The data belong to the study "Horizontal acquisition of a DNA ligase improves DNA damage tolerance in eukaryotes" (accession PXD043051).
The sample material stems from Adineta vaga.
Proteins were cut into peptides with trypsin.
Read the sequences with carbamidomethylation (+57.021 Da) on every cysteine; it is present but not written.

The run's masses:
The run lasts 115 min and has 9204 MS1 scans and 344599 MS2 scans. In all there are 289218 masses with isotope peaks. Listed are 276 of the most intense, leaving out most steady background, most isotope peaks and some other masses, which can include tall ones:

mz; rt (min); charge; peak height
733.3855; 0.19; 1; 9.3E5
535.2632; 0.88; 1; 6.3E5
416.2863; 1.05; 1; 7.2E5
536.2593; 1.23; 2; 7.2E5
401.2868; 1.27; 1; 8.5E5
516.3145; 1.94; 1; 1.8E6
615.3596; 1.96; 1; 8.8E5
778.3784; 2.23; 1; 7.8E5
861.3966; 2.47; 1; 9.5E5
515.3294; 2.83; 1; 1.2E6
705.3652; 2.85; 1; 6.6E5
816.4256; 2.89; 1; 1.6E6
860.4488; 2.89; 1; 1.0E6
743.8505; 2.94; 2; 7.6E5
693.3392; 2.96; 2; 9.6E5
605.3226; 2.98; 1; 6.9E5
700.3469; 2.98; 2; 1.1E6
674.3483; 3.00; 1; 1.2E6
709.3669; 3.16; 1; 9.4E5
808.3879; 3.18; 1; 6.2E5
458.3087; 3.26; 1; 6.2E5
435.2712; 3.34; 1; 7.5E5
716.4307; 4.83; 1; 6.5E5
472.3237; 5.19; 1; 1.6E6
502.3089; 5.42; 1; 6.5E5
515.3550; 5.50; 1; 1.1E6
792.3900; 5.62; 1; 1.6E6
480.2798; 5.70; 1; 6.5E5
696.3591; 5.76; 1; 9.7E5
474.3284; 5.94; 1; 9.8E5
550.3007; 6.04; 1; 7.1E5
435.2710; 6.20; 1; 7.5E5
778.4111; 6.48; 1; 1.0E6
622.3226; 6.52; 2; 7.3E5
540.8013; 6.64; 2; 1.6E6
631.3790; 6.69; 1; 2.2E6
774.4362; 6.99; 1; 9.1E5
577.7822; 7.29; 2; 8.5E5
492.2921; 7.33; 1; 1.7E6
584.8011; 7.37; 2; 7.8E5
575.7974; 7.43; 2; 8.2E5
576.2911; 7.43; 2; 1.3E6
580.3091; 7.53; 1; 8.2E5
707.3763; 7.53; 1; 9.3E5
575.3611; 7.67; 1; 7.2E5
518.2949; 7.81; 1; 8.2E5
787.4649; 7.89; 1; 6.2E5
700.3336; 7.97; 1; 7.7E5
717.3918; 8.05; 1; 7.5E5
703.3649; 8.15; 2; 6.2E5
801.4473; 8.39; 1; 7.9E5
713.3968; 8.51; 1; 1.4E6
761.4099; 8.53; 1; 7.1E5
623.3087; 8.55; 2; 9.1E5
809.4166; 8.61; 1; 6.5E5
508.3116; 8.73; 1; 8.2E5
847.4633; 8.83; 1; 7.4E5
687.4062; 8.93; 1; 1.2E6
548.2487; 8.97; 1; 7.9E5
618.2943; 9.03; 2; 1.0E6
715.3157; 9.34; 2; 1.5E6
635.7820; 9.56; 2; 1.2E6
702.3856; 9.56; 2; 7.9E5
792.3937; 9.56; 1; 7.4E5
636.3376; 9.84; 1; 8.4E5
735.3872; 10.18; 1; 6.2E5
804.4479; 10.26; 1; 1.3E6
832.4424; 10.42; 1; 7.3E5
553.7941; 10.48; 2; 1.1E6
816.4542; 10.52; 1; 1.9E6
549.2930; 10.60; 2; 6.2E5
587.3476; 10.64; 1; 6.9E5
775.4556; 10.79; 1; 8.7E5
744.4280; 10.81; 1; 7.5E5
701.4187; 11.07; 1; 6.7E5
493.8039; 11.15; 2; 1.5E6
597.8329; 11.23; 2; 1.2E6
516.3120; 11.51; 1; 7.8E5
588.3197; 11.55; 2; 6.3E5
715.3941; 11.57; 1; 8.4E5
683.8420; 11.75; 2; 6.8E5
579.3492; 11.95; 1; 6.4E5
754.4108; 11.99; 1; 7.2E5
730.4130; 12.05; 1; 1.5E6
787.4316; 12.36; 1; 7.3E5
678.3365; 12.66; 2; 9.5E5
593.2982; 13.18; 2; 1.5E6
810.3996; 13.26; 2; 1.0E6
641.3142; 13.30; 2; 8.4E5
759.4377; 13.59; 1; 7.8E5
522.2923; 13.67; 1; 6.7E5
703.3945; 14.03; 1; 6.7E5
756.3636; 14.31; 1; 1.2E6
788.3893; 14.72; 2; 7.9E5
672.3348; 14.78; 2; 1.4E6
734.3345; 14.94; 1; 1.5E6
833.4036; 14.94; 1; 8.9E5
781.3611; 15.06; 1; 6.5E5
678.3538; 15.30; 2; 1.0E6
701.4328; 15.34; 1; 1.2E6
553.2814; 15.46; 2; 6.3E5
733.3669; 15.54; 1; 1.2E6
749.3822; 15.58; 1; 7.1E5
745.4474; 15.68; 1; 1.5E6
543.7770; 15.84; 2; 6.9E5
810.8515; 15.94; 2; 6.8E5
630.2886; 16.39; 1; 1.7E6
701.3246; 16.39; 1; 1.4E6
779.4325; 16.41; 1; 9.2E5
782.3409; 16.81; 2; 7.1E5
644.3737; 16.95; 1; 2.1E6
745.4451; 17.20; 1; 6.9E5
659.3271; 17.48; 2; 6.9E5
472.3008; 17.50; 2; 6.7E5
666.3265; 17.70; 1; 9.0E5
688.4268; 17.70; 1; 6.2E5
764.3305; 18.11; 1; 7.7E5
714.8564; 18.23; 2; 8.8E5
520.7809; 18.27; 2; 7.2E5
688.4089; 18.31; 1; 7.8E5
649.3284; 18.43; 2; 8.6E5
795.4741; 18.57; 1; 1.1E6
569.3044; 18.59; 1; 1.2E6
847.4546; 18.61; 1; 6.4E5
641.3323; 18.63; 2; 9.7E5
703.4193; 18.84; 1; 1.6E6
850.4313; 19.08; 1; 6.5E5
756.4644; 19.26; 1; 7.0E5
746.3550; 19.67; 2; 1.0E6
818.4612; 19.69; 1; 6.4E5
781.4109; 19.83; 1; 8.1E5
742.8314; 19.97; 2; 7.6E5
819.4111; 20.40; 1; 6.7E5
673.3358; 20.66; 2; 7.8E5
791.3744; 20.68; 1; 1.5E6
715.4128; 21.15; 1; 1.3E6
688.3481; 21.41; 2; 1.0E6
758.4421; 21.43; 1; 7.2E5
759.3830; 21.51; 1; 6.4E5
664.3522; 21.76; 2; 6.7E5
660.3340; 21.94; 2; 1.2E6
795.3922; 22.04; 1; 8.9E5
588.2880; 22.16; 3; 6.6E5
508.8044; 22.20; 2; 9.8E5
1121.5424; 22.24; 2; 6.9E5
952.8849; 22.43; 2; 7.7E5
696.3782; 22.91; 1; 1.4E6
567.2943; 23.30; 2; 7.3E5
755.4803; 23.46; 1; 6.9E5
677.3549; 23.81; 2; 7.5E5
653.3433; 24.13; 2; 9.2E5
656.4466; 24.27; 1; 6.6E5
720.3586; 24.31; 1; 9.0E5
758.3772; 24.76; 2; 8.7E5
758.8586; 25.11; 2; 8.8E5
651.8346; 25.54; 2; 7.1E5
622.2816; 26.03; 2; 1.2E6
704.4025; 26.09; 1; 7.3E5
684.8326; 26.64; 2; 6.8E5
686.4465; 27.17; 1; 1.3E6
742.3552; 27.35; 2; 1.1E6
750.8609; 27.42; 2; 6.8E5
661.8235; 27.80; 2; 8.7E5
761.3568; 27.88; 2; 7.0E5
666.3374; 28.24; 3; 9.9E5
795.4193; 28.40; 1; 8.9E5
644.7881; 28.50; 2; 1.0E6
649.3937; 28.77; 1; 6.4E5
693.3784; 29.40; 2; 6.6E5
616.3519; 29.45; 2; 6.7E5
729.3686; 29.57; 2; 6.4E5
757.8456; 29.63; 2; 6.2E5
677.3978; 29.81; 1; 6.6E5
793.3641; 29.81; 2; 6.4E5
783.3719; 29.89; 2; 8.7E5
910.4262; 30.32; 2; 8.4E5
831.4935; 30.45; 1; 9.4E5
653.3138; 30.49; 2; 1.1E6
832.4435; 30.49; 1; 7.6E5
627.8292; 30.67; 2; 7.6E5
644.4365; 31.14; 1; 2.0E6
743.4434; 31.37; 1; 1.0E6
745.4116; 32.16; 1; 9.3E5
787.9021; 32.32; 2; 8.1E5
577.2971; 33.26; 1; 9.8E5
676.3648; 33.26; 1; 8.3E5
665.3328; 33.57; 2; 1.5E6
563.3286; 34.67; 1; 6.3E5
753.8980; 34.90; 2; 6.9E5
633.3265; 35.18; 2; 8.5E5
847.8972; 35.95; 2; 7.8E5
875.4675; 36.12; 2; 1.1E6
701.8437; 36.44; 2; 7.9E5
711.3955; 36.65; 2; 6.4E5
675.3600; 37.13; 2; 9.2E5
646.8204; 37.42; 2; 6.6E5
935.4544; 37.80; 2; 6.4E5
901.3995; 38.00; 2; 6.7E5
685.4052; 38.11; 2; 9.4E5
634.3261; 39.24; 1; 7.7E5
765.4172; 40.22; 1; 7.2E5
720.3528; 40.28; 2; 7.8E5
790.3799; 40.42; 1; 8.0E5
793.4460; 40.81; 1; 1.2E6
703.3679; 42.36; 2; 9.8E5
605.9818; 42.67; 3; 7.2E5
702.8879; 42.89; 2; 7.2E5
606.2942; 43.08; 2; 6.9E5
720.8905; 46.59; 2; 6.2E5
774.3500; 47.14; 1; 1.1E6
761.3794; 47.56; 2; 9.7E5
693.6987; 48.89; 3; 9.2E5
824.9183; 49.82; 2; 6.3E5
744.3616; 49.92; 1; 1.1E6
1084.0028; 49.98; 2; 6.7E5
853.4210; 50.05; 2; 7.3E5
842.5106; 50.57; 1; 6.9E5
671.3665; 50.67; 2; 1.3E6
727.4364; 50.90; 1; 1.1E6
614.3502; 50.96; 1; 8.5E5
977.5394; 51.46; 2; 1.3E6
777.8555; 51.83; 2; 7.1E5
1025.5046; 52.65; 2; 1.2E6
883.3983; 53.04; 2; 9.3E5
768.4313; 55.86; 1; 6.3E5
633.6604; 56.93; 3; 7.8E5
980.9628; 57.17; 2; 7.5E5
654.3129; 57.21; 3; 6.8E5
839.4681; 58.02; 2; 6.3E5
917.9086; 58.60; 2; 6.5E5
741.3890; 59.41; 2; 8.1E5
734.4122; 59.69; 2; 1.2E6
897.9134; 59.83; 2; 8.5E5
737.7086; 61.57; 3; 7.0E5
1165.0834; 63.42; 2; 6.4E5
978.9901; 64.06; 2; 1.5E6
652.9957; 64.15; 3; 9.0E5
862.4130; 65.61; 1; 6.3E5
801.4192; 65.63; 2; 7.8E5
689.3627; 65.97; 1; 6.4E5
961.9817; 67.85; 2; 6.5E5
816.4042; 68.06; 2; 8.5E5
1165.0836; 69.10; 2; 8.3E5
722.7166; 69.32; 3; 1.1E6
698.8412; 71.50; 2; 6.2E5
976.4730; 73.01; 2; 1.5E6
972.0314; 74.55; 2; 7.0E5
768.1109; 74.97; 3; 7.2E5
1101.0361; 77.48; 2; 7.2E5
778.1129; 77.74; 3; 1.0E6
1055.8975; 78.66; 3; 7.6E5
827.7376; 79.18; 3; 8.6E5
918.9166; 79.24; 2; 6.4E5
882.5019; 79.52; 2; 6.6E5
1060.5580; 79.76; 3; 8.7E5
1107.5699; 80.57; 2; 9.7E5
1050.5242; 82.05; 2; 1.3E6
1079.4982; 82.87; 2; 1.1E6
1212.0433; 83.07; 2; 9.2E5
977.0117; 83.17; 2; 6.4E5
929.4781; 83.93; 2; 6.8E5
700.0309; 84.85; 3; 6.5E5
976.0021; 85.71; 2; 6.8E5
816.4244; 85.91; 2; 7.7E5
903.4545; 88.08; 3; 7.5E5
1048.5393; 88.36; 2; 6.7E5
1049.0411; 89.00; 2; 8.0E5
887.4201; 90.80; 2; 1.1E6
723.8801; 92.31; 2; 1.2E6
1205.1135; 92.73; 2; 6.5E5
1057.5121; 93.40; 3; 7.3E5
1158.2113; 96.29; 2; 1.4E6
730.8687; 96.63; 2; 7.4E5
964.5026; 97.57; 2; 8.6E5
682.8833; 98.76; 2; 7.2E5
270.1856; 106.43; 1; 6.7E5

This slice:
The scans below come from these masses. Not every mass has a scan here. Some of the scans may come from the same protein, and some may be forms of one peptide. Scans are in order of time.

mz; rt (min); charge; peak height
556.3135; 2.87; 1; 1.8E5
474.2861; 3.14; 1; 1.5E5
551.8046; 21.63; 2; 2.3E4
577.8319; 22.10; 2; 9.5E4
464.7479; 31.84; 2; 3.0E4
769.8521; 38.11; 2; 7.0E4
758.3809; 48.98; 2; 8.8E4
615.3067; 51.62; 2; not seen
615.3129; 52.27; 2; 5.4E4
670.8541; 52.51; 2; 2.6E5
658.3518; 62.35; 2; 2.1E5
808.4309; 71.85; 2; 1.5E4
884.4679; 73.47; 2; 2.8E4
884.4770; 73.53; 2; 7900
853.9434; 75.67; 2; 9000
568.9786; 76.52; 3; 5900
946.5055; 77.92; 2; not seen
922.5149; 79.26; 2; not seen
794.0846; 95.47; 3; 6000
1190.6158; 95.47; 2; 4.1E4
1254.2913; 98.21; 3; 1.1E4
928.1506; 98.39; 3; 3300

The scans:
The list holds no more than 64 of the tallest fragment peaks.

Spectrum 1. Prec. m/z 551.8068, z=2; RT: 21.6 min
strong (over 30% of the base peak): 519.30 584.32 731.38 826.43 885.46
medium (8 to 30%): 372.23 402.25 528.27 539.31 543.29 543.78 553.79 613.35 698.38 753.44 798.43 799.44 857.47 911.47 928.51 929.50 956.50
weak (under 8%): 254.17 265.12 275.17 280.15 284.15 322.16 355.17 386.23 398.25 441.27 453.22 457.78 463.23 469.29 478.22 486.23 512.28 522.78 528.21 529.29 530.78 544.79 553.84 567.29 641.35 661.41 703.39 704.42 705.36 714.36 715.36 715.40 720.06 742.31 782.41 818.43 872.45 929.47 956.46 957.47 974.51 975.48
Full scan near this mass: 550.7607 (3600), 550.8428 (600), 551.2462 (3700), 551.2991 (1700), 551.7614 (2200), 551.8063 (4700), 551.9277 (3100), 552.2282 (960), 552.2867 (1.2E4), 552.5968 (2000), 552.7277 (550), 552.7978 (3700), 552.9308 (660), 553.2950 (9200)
Potential peptides:
1) RQLADFPGAK | 0.99
Peak identities: y3 (275.17), b5-NH3²⁺ (284.15), y4 (372.23), b3 (398.25), b4 (469.29), y5 (519.30), precursor-NH3²⁺ (543.29), b5-NH3 (567.29), b5 (584.32), a6 (703.39), y7 (705.36), b6-NH3 (714.36), b6 (731.38), y8 (818.43), a8 (857.47), b8 (885.46), y9-H2O (928.51), y9-NH3 (929.47), b9 (956.50)

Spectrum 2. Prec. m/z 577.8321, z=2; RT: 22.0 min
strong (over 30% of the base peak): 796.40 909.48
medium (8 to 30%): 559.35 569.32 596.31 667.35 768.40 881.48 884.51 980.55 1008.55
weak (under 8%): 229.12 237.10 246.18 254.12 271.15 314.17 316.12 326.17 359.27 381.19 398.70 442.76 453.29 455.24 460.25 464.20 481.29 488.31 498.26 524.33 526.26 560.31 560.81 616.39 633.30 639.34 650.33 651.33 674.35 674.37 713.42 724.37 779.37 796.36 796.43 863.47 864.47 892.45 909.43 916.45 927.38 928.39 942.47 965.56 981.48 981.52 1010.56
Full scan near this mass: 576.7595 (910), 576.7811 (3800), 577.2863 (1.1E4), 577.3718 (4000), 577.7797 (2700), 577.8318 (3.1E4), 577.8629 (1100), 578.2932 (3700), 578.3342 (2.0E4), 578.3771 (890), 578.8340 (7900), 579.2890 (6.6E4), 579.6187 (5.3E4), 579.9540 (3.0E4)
Potential peptides:
1) NRPIDAEIVK | 0.99
Peak identities: y2 (246.18), b2-NH3 (254.12), b2 (271.15), int. AEI (314.17), int. DAE (316.12), int. PID (326.17), y3 (359.27), b7²⁺ (398.70), y8²⁺ (442.76), a4 (453.29), b8²⁺ (455.24), b4 (481.29), y4 (488.31), y5 (559.35), precursor-NH3²⁺ (569.32), b5 (596.31), int. PIDAEI (639.34), b6-NH3 (650.33), b6 (667.35), y6 (674.37), a7 (768.40), b7-NH3 (779.37), b7 (796.40), a8 (881.48), y8 (884.51), b8-NH3 (892.45), b8 (909.48), a9 (980.55), b9 (1008.55)

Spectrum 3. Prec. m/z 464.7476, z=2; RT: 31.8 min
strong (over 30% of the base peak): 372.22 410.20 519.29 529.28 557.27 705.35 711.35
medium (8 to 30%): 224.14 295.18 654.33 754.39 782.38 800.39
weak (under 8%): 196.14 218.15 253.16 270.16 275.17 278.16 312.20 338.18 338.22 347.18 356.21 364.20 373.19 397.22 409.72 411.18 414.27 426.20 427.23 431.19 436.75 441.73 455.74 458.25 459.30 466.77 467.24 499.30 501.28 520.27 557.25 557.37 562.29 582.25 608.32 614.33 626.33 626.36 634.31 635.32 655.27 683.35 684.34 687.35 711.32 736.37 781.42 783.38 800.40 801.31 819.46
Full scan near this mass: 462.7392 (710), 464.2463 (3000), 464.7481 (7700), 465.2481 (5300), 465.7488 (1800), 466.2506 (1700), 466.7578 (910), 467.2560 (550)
Potential peptides: none found

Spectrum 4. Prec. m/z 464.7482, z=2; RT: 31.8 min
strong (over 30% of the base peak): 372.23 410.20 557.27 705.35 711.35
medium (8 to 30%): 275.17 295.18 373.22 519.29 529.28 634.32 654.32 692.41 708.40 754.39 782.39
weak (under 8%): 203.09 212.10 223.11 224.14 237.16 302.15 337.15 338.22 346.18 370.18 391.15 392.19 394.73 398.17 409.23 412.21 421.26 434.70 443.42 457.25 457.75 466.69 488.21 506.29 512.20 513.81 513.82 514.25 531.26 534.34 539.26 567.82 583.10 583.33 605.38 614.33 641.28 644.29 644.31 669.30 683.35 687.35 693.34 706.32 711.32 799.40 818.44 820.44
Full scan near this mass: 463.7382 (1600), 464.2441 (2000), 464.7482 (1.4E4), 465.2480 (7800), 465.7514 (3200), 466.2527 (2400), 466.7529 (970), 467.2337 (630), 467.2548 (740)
Potential peptides: no peptide assigned

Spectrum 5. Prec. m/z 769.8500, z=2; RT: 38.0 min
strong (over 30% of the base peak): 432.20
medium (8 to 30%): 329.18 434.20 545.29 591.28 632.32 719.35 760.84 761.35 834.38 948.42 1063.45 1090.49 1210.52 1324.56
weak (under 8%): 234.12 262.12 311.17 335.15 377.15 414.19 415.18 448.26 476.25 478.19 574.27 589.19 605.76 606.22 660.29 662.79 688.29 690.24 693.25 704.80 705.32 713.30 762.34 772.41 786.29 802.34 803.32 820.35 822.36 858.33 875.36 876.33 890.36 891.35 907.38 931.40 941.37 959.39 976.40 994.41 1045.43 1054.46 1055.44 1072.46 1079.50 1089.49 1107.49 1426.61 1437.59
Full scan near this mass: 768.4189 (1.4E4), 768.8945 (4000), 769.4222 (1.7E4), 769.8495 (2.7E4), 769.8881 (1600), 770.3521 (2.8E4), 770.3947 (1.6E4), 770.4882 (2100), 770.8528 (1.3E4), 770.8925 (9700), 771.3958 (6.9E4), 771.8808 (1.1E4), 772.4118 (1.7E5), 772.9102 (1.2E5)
Potential peptides:
1) LTNFDNDSSIPCR | 0.99
Peak identities: int. NF-CO (234.12), int. NF (262.12), b3-H2O (311.17), b3 (329.18), y2 (335.15), int. NFD (377.15), y3-H2O (414.19), y3-NH3 (415.18), y3 (432.20), a4 (448.26), b4 (476.25), int. TNFD (478.19), y4 (545.29), b5 (591.28), y10²⁺ (605.76), y5 (632.32), y11²⁺ (662.79), b6-NH3 (688.29), y12-NH3²⁺ (704.80), b6 (705.32), y12²⁺ (713.30), y6 (719.35), precursor-H2O²⁺ (760.84), precursor-H2O²⁺ M+1 (761.35), b7-H2O (802.34), b7-NH3 (803.32), b7 (820.35), y7 (834.38), b8-NH3 (890.36), b8 (907.38), y8-NH3 (931.40), y8 (948.42), b9-H2O (976.40), b9 (994.41), y9-H2O (1045.43), y9 (1063.45), a10 (1079.50), b10-H2O (1089.49), b10 (1107.49), y10 (1210.52), y11 (1324.56)

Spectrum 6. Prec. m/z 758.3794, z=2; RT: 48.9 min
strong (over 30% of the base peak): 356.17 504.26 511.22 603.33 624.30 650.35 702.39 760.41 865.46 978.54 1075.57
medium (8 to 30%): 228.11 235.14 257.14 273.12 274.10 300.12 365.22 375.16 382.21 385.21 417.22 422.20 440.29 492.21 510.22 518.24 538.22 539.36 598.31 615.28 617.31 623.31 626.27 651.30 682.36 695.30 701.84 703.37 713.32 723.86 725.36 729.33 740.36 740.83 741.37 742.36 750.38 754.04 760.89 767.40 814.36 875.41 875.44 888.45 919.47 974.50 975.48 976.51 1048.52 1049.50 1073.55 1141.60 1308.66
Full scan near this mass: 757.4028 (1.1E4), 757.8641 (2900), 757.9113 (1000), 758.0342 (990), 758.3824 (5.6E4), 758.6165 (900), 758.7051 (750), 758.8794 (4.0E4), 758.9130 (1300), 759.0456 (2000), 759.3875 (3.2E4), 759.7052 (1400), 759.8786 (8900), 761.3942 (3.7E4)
Potential peptides:
1) TSEGYLYVVSNAGR | 0.99
Peak identities: int. SNA (273.12), int. SEG (274.10), b3-H2O (300.12), b4 (375.16), y4 (417.22), y5 (504.26), a5 (510.22), b5 (538.22), y6 (603.33), a6 (623.31), b6 (651.30), y7 (702.39), b7 (814.36), y8 (865.46), y9 (978.54), y10 (1141.60)

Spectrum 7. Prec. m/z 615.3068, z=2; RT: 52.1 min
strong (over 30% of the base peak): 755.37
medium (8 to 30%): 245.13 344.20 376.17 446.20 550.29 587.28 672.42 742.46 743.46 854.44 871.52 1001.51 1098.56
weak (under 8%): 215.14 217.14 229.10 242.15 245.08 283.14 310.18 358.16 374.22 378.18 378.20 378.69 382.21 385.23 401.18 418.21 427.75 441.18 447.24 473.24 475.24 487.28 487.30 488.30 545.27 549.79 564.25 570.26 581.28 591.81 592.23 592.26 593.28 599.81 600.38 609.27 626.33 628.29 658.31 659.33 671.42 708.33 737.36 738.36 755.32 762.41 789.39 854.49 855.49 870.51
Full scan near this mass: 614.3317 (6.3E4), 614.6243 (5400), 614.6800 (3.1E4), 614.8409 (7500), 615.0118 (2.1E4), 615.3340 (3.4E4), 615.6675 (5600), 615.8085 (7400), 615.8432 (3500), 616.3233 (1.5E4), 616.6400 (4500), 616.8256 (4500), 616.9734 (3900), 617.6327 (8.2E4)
Potential peptides:
1) MPFVPANYYK | 0.99
Peak identities: b2 (229.10), int. PF (245.13), int. PAN (283.14), y2 (310.18), int. PFV (344.20), b3-H2O (358.16), b3 (376.17), y6²⁺ (378.18), int. VPAN (382.21), int. PANY (446.20), a4 (447.24), y3 (473.24), b4 (475.24), y9²⁺ (549.79), y4-NH3 (570.26), y4 (587.28), int. PANYY (609.27), int. PFVPAN (626.33), y5 (658.31), y6-NH3 (738.36), y6 (755.37), y7 (854.44), y8 (1001.51), y9 (1098.56)

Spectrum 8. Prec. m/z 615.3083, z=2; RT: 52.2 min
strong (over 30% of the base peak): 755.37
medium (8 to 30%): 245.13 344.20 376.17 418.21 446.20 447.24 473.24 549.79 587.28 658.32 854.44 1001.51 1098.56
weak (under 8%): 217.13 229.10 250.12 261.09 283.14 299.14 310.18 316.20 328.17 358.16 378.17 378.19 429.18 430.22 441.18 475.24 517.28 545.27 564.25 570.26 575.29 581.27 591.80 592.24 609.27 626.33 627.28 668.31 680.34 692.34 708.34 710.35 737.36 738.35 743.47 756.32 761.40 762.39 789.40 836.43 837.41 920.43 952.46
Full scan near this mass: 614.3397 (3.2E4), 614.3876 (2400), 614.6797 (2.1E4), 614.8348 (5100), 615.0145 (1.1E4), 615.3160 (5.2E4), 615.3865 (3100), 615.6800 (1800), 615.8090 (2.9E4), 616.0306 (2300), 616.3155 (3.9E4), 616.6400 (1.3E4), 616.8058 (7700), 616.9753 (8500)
Same precursor as scan 7 and at about the same time. Shared peaks include that scan's y4, y5, y6, y6²⁺, y7, y8, y9 and y9²⁺.
Potential peptides:
1) MPFVPANYYK | 0.99
Peak identities: int. PF-CO (217.13), b2 (229.10), int. PF (245.13), int. PAN (283.14), y2 (310.18), int. PFV (344.20), b3-H2O (358.16), b3 (376.17), y6²⁺ (378.19), int. NYY (441.18), int. PANY (446.20), a4 (447.24), y3 (473.24), b4 (475.24), y9²⁺ (549.79), y4-NH3 (570.26), y4 (587.28), int. PANYY (609.27), int. PFVPAN (626.33), y5 (658.32), y6-NH3 (738.35), y6 (755.37), y7-NH3 (837.41), y7 (854.44), b8 (920.43), y8 (1001.51), y9 (1098.56)

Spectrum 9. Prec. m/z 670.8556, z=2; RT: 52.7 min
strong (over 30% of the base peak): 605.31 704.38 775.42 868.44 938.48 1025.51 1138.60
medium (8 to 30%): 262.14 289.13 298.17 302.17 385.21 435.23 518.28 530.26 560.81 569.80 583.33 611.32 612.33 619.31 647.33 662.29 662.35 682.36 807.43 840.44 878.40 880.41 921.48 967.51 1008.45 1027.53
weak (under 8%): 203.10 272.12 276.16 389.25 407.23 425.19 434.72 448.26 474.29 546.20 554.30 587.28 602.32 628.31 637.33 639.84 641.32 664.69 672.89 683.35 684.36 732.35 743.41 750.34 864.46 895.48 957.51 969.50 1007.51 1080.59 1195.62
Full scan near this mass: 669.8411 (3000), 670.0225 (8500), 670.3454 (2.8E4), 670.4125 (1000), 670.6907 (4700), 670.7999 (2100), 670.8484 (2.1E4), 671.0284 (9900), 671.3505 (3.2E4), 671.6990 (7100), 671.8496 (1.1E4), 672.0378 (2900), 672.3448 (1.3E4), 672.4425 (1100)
Potential peptides:
1) TTLSYAVSELEK | 0.99
Peak identities: b2 (203.10), y2 (276.16), b3-H2O (298.17), int. TLS (302.17), b4-H2O (385.21), y4 (518.28), y10²⁺ (569.80), y5 (605.31), y11-H2O²⁺ (611.32), b6-H2O (619.31), b6 (637.33), precursor-NH3²⁺ (662.35), y6 (704.38), y7 (775.42), y8 (938.48), y9-H2O (1007.51), y9 (1025.51), y10 (1138.60)

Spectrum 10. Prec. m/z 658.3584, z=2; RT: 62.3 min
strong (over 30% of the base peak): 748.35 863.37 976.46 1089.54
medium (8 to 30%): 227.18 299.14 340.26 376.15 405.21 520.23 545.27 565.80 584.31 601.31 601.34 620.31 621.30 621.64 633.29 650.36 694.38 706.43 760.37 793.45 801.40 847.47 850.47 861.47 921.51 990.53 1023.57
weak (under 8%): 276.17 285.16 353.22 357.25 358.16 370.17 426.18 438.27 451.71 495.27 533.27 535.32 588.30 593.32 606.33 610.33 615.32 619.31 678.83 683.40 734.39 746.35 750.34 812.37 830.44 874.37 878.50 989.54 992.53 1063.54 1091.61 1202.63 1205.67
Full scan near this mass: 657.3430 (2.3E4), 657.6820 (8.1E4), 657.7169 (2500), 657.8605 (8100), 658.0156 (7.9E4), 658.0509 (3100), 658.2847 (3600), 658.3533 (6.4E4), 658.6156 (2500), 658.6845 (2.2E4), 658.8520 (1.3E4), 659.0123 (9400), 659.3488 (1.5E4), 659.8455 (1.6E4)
Potential peptides:
1) ILIIDEVDETR | 0.99
Peak identities: b2 (227.18), y2 (276.17), b3 (340.26), int. IDE (358.16), y3 (405.21), y4 (520.23), y9²⁺ (545.27), y5 (619.31), y6 (748.35), y7 (863.37), y8 (976.46), y9 (1089.54), y10 (1202.63)

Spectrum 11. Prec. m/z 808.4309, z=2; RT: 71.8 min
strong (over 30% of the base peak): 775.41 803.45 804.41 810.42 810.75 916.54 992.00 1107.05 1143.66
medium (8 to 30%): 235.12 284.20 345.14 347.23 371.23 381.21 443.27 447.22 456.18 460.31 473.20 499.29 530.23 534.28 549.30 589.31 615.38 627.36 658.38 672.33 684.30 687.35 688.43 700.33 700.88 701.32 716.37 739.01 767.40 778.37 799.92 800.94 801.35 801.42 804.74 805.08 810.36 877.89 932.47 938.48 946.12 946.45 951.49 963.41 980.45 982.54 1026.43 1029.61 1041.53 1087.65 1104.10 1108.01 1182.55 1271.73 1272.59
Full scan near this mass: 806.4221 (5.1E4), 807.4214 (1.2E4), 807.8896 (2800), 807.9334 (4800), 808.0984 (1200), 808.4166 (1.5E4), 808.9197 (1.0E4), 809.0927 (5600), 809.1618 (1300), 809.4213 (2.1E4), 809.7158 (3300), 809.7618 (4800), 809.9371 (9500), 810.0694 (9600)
Potential peptides:
1) TNEQGGILDDLIVTK | 0.99
Peak identities: int. GIL (284.20), b3 (345.14), y3 (347.23), b4-NH3 (456.18), y4 (460.31), b4 (473.20), b5 (530.23), y12-H2O²⁺ (627.36), a7 (672.33), y6 (688.43), b7 (700.33), y13²⁺ (700.88), precursor-NH3²⁺ (799.92), y7 (803.45), y8 (916.54), y9 (1029.61), y11 (1143.66), y12 (1271.73)

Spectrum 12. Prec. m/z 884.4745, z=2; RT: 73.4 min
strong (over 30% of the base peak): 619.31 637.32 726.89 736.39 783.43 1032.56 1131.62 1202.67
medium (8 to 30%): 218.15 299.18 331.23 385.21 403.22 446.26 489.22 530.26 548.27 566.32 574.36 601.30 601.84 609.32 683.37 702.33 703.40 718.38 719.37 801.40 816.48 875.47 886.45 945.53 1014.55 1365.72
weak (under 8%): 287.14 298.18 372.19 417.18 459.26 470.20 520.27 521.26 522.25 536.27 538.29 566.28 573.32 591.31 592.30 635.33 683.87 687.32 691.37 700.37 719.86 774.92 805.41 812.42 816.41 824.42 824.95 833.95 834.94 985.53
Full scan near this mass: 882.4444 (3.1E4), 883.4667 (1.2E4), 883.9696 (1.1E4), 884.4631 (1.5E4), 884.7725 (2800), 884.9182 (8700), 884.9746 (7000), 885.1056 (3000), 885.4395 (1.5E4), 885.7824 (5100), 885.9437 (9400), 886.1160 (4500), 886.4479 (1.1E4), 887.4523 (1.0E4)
Relative to scan 9, this peptide measures about 427.24 Da heavier. Recurring here: scan 9's b6. Shifted by that mass: that scan's y2 to 703.40 (y6 here), y4 to 945.53 (y8 here), y5 to 1032.56 (y9 here), y6 to 1131.62 (y10 here), y7 to 1202.67 (y11 here).
Potential peptides:
1) TTLSYAVSELEKDIAK | 0.99
Peak identities: y2 (218.15), b3-H2O (298.18), y3 (331.23), b4-H2O (385.21), b4 (403.22), y4 (446.26), a5 (538.29), b5-H2O (548.27), b5 (566.28), y10²⁺ (566.32), y5 (574.36), y11²⁺ (601.84), a6 (609.32), b6-H2O (619.31), b6 (637.32), y12²⁺ (683.37), y6 (703.40), b7-H2O (718.38), b13²⁺ (719.37), y13²⁺ (726.89), b7 (736.39), y14-NH3²⁺ (774.92), y14²⁺ (783.43), b8-H2O (805.41), y7 (816.48), y15-H2O²⁺ (824.95), y15²⁺ (833.95), precursor-H2O²⁺ (875.47), y8 (945.53), y9-H2O (1014.55), y9 (1032.56), y10 (1131.62), y11 (1202.67), y12 (1365.72)

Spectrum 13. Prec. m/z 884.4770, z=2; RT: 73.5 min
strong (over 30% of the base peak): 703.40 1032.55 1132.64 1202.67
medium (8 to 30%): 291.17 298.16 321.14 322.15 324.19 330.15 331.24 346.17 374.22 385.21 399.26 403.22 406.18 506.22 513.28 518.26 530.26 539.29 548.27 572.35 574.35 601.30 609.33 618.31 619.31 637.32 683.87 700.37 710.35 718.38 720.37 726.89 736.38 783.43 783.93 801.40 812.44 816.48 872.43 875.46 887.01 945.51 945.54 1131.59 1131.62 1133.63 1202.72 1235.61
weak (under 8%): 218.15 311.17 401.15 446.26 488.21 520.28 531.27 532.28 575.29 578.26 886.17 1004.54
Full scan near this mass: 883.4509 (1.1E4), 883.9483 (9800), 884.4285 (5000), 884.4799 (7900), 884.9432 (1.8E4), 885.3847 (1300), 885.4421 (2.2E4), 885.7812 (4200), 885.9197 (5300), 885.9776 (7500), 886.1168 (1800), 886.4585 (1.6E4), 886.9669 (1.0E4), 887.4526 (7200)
Same precursor as scan 12 and at about the same time. Recurring here: scan 12's y6, y7, y8, y9, y10, y11, y13²⁺ and y14²⁺.
Potential peptides:
1) TTLSYAVSELEKDIAK | 0.99
Peak identities: y2 (218.15), y3 (331.24), b4-H2O (385.21), b4 (403.22), y4 (446.26), b5-H2O (548.27), y5 (574.35), b6-H2O (619.31), b6 (637.32), y6 (703.40), b13-H2O²⁺ (710.35), b7-H2O (718.38), y13²⁺ (726.89), b7 (736.38), y14²⁺ (783.43), y7 (816.48), precursor-H2O²⁺ (875.46), y8 (945.51), y9 (1032.55), y10 (1131.62), y11 (1202.67)

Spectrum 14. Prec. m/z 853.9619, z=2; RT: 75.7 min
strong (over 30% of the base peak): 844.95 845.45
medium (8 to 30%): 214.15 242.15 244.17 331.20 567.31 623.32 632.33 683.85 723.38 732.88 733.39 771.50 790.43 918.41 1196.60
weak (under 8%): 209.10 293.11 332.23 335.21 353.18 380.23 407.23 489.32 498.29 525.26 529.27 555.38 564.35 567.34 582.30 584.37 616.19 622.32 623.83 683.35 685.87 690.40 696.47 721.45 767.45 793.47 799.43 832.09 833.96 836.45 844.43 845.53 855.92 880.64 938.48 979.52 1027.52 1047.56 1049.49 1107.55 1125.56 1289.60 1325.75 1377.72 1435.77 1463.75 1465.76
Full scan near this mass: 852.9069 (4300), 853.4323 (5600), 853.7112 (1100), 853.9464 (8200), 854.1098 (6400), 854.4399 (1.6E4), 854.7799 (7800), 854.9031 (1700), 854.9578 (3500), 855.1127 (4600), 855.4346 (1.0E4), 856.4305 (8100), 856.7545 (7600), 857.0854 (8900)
Potential peptides: no reliable match

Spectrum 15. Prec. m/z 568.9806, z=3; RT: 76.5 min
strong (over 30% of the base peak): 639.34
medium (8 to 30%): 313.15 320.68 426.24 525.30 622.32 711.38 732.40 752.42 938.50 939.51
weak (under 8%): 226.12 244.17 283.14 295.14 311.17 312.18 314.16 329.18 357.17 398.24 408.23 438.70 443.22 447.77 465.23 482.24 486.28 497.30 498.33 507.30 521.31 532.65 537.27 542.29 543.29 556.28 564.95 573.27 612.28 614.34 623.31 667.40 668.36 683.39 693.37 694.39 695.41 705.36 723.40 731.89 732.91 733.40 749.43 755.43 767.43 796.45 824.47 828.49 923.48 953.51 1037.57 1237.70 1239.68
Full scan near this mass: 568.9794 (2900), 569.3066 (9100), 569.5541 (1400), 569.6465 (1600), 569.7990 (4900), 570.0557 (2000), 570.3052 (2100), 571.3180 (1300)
Potential peptides:
1) LEPQSLVWLPVMHR | 0.99
Peak identities: int. PQ (226.12), int. PQS-H2O (295.14), int. QSL-H2O (311.17), y2 (312.18), int. PQS (313.15), int. QSL (329.18), int. PQSL (426.24), y3 (443.22), int. PVMH (465.23), int. SLVW (486.28), int. PQSLV (525.30), b5-H2O (537.27), y4 (542.29), y5-NH3 (622.32), y5 (639.34), b6 (668.36), int. PQSLVW (711.38), y6 (752.42), b7 (767.43), y7 (938.50), y7 M+1 (939.51), b8 (953.51), y8 (1037.57)

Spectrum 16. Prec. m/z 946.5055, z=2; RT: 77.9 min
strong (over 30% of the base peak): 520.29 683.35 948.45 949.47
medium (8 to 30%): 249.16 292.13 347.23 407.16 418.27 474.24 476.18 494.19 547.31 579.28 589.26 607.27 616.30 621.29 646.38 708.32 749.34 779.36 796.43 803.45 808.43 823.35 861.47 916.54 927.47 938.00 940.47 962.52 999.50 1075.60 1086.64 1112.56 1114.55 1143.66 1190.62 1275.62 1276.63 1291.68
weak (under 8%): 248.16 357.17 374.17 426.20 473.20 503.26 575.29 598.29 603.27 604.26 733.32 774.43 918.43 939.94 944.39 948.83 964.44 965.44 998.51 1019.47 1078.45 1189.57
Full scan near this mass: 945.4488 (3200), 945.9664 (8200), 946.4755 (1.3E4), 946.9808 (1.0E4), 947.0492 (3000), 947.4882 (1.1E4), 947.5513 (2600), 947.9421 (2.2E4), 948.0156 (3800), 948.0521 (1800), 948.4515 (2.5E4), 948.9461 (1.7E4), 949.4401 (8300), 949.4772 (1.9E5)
Relative to scan 11, the neutral mass is about 276.15 Da heavier. The peaks in common include that scan's y3, y7, y8 and y11. Moved by the same mass: that scan's b3 to 621.29 (b5 here), b4 to 749.34 (b6 here).
Potential peptides:
1) LYTNEQGGILDDLIVTK | 0.99
Peak identities: y2 (248.16), a2 (249.16), y3 (347.23), b4-H2O (474.24), b5-H2O (603.27), b5-NH3 (604.26), b5 (621.29), b6 (749.34), y7 (803.45), y15²⁺ (808.43), y8 (916.54), precursor-NH3²⁺ (938.00), y10 (1086.64), y11 (1143.66)

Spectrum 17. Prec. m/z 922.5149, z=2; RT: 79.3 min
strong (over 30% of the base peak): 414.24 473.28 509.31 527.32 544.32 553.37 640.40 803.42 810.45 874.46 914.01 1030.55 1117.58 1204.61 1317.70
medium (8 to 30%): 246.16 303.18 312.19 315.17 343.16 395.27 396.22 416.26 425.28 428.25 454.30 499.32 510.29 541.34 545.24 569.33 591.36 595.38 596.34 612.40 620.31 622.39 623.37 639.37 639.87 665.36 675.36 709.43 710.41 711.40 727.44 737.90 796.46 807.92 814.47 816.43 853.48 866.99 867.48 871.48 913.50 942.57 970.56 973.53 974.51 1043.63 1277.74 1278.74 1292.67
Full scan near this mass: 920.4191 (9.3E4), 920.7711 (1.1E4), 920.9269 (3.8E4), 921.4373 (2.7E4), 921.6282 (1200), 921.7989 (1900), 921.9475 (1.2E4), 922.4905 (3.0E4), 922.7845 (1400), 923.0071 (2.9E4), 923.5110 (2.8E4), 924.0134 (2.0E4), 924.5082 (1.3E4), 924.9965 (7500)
Potential peptides:
1) VLNSLLSSGVAQMAGLGAR | 0.99
Peak identities: y2 (246.16), y3 (303.18), int. LNS (315.17), b4-H2O (396.22), b4 (414.24), y4 (416.26), int. LNSL (428.25), y5 (473.28), a5 (499.32), b5-H2O (509.31), b5-NH3 (510.29), b5 (527.32), y6 (544.32), a6 (612.40), b6-H2O (622.39), b6-NH3 (623.37), b6 (640.40), y7 (675.36), b7-H2O (709.43), b7-NH3 (710.41), b7 (727.44), b8-H2O (796.46), y8 (803.42), y17-NH3²⁺ (807.92), b8 (814.47), y17²⁺ (816.43), b9-H2O (853.48), b9 (871.48), y9 (874.46), precursor-H2O²⁺ (913.50), precursor-H2O²⁺ M+1 (914.01), b10 (970.56), y10 (973.53), y11 (1030.55), y12 (1117.58), y13 (1204.61), y14 (1317.70)

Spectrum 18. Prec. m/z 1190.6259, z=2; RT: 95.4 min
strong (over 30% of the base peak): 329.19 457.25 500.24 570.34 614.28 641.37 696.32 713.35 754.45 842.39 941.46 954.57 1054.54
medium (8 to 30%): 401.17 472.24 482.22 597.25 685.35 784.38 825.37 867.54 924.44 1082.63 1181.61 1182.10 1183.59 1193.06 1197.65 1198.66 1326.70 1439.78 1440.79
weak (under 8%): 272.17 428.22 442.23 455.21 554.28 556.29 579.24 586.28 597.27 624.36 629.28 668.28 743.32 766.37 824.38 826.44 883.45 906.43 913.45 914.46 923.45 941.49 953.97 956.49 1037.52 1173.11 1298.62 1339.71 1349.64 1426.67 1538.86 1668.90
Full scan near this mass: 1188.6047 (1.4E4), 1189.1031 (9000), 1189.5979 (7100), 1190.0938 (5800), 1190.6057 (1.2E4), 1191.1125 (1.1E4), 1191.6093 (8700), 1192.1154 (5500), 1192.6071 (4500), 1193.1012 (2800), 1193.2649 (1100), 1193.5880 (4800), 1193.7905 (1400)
Potential peptides:
1) DGLDVDIEVLDNQSLIALQGPR | 0.90
2) DGLDVDIEVLNDQSLIALQGPR | 0.05
Two adjacent residues could be the other way round.
Peak identities, assuming the first: y2 (272.17), y3 (329.19), b4 (401.17), int. VLDN (442.23), y4 (457.25), a5 (472.24), b5-H2O (482.22), b5 (500.24), y5 (570.34), b6-H2O (597.25), y6-NH3 (624.36), y6 (641.37), y7 (754.45), y8 (867.54), y9 (954.57), y10 (1082.63), precursor-H2O²⁺ (1181.61), precursor-NH3²⁺ (1182.10), b12 (1298.62), b13 (1426.67)

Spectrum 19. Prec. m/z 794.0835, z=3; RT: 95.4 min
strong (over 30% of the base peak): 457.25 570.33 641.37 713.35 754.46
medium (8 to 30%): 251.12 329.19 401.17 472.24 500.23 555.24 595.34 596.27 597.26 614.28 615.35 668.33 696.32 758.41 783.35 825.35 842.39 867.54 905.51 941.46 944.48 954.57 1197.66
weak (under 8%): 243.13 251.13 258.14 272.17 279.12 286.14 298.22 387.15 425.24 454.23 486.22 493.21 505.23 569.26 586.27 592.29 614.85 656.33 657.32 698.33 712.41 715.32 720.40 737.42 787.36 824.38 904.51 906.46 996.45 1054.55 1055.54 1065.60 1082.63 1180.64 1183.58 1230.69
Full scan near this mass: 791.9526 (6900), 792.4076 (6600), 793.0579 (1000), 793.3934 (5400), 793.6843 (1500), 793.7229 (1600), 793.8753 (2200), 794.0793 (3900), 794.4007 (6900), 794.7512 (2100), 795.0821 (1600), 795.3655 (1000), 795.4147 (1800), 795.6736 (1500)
Same neutral mass as scan 18, at another charge and at about the same time. Recurring here: that scan's y3, y4, y5, y6, y7, y8, y9 and y10.
Potential peptides:
1) DGLDVDIEVLDNQSLIALQGPR | 0.98
Peak identities: int. IE (243.13), a3 (258.14), y2 (272.17), b3 (286.14), y3 (329.19), b4 (401.17), y4 (457.25), a5 (472.24), b5 (500.23), y5 (570.33), y6 (641.37), y7 (754.46), y8 (867.54), y9 (954.57), y10-NH3 (1065.60), y10 (1082.63)

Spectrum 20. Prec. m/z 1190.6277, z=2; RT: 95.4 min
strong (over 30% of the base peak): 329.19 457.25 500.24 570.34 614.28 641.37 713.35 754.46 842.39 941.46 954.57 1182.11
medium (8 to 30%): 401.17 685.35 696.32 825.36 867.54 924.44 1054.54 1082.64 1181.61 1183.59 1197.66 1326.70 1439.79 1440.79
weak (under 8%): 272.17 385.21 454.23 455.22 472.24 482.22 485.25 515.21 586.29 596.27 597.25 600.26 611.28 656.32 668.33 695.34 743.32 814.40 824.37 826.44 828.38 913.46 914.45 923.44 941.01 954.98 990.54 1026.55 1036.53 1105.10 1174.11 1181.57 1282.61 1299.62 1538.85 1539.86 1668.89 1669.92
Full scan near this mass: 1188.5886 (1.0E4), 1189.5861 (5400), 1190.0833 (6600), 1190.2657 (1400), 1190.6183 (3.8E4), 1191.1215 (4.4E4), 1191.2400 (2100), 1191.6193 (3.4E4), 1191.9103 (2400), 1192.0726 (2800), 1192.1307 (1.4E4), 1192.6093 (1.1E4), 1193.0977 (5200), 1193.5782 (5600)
The same precursor as scan 18 and at about the same time. Recurring here: that scan's y3, y4, y5, y6, y7, y8, y9 and y10.
Potential peptides:
1) DGLDVDIEVLDNQSLIALQGPR | 0.95
Peak identities: y2 (272.17), y3 (329.19), b4 (401.17), y4 (457.25), a5 (472.24), b5-H2O (482.22), b5 (500.24), y5 (570.34), b6-H2O (597.25), y6 (641.37), y7 (754.46), y8 (867.54), y17²⁺ (941.01), y9 (954.57), y18²⁺ (990.54), y10 (1082.64), precursor-H2O²⁺ (1181.61), precursor-NH3²⁺ (1182.11)

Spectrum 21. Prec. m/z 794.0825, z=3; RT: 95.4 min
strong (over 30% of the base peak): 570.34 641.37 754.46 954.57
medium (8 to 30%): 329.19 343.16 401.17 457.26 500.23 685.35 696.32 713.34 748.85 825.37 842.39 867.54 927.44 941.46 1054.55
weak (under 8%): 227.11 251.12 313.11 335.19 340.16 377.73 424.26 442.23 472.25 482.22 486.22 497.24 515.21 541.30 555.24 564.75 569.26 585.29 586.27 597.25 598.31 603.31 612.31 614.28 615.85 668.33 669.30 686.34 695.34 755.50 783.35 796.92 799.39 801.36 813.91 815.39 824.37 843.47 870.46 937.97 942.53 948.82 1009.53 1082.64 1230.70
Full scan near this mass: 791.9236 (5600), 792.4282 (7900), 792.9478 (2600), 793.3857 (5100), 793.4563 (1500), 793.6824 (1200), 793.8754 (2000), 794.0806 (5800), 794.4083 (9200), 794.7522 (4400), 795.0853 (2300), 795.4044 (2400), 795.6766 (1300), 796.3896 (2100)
Same precursor as scan 19 and at about the same time. The peaks in common include scan 19's y3, y4, y5, y6, y7, y8, y9 and y10.
Potential peptides:
1) DGLDVDIEVLDNQSLIALQGPR | 0.90
Peak identities: y3 (329.19), int. LDN (343.16), y7²⁺ (377.73), b4 (401.17), int. VLDN (442.23), y4 (457.26), b5-H2O (482.22), b5 (500.23), y5 (570.34), b6-H2O (597.25), y6 (641.37), y7 (754.46), y8 (867.54), y9 (954.57), y10 (1082.64)

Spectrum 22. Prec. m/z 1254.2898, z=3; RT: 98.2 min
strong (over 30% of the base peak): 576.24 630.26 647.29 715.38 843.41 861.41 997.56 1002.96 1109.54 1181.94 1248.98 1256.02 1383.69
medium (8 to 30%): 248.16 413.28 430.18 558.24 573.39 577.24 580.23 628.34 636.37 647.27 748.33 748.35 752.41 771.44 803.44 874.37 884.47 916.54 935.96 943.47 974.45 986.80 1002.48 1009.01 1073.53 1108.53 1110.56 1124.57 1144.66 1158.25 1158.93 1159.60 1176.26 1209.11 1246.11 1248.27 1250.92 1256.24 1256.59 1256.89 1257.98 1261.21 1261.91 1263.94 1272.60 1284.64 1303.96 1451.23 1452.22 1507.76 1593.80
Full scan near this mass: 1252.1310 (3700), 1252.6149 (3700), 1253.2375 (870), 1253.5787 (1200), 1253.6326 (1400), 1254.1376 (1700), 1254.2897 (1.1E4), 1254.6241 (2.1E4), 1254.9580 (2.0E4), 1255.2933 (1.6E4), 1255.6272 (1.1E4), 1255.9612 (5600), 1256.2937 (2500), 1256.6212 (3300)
Against scan 16, the neutral mass is about 1868.85 Da heavier. The peaks in common include scan 16's y2, y7 and y8.
Potential peptides:
1) LIVSDLENLPENSACLTLYTNEQGGILDDLIVTK | 0.60
Peak identities: y2 (248.16), b4 (413.28), y5 (573.39), y12²⁺ (636.37), b7-H2O (752.41), y7 (803.44), b8 (884.47), y8 (916.54), b9 (997.56), y20-H2O²⁺ (1124.57)

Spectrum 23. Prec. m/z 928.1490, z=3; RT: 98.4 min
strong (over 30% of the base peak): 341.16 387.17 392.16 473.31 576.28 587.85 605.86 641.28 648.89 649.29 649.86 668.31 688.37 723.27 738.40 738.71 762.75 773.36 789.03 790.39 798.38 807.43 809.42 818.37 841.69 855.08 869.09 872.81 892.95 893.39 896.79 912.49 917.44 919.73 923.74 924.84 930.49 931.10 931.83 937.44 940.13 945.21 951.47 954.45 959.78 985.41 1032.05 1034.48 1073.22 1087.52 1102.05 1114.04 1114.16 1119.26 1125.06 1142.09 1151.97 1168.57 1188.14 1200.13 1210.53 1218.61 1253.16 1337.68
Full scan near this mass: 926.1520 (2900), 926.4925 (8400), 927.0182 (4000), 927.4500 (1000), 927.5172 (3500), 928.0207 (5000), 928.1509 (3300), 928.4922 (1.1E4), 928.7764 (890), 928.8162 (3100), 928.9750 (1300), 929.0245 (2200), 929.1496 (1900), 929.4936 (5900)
Potential peptides: unassigned

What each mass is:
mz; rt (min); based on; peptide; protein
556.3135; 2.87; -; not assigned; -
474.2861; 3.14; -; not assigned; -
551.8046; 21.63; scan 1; RQLADFPGAK; aminomethyltransferase (A0A813QR65)
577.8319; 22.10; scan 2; NRPIDAEIVK; aminomethyltransferase (A0A813QR65)
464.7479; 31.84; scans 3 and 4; not assigned; -
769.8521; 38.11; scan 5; LTNFDNDSSIPCR; aminomethyltransferase (A0A813QR65)
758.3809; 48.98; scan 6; TSEGYLYVVSNAGR; aminomethyltransferase (A0A813QR65)
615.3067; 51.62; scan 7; MPFVPANYYK; a variant or close relative of aminomethyltransferase (A0A813QR65)
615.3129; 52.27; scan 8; MPFVPANYYK; a variant or close relative of aminomethyltransferase (A0A813QR65)
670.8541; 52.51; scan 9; TTLSYAVSELEK; Phosphoribosyltransferase domain-containing protein (A0A814H1U3)
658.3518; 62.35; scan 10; ILIIDEVDETR; Phosphoribosyltransferase domain-containing protein (A0A814H1U3)
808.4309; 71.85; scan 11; TNEQGGILDDLIVTK; aminomethyltransferase (A0A813QR65)
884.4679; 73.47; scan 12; TTLSYAVSELEKDIAK; Phosphoribosyltransferase domain-containing protein (A0A814H1U3)
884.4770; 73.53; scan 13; TTLSYAVSELEKDIAK; Phosphoribosyltransferase domain-containing protein (A0A814H1U3)
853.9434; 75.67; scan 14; not assigned; -
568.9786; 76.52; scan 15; LEPQSLVWLPVMHR; aminomethyltransferase (A0A813QR65)
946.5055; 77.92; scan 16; LYTNEQGGILDDLIVTK; aminomethyltransferase (A0A813QR65)
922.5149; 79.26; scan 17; VLNSLLSSGVAQMAGLGAR; aminomethyltransferase (A0A813QR65)
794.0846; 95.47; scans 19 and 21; DGLDVDIEVLDNQSLIALQGPR; a variant or close relative of aminomethyltransferase (A0A813QR65)
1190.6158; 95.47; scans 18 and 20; DGLDVDIEVLDNQSLIALQGPR; a variant or close relative of aminomethyltransferase (A0A813QR65)
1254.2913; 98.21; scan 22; LIVSDLENLPENSACLTLYTNEQGGILDDLIVTK (uncertain); aminomethyltransferase (A0A813QR65), if the peptide is right
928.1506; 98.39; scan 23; not assigned; -

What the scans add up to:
- Scans 1, 2, 5, 6, 7, 8, 11, 15, 16, 17, 18, 19, 20 and 21: 10 peptides of aminomethyltransferase (EDS130_LOCUS3261, A0A813QR65, Adineta ricciae) or of its close relatives. Scan 22 may belong here too.
- Scans 9, 10, 12 and 13: 3 peptides of Phosphoribosyltransferase domain-containing protein (XAT740_LOCUS13345, A0A814H1U3, Adineta ricciae). These scans cover residues 105-131 of its 214 residues.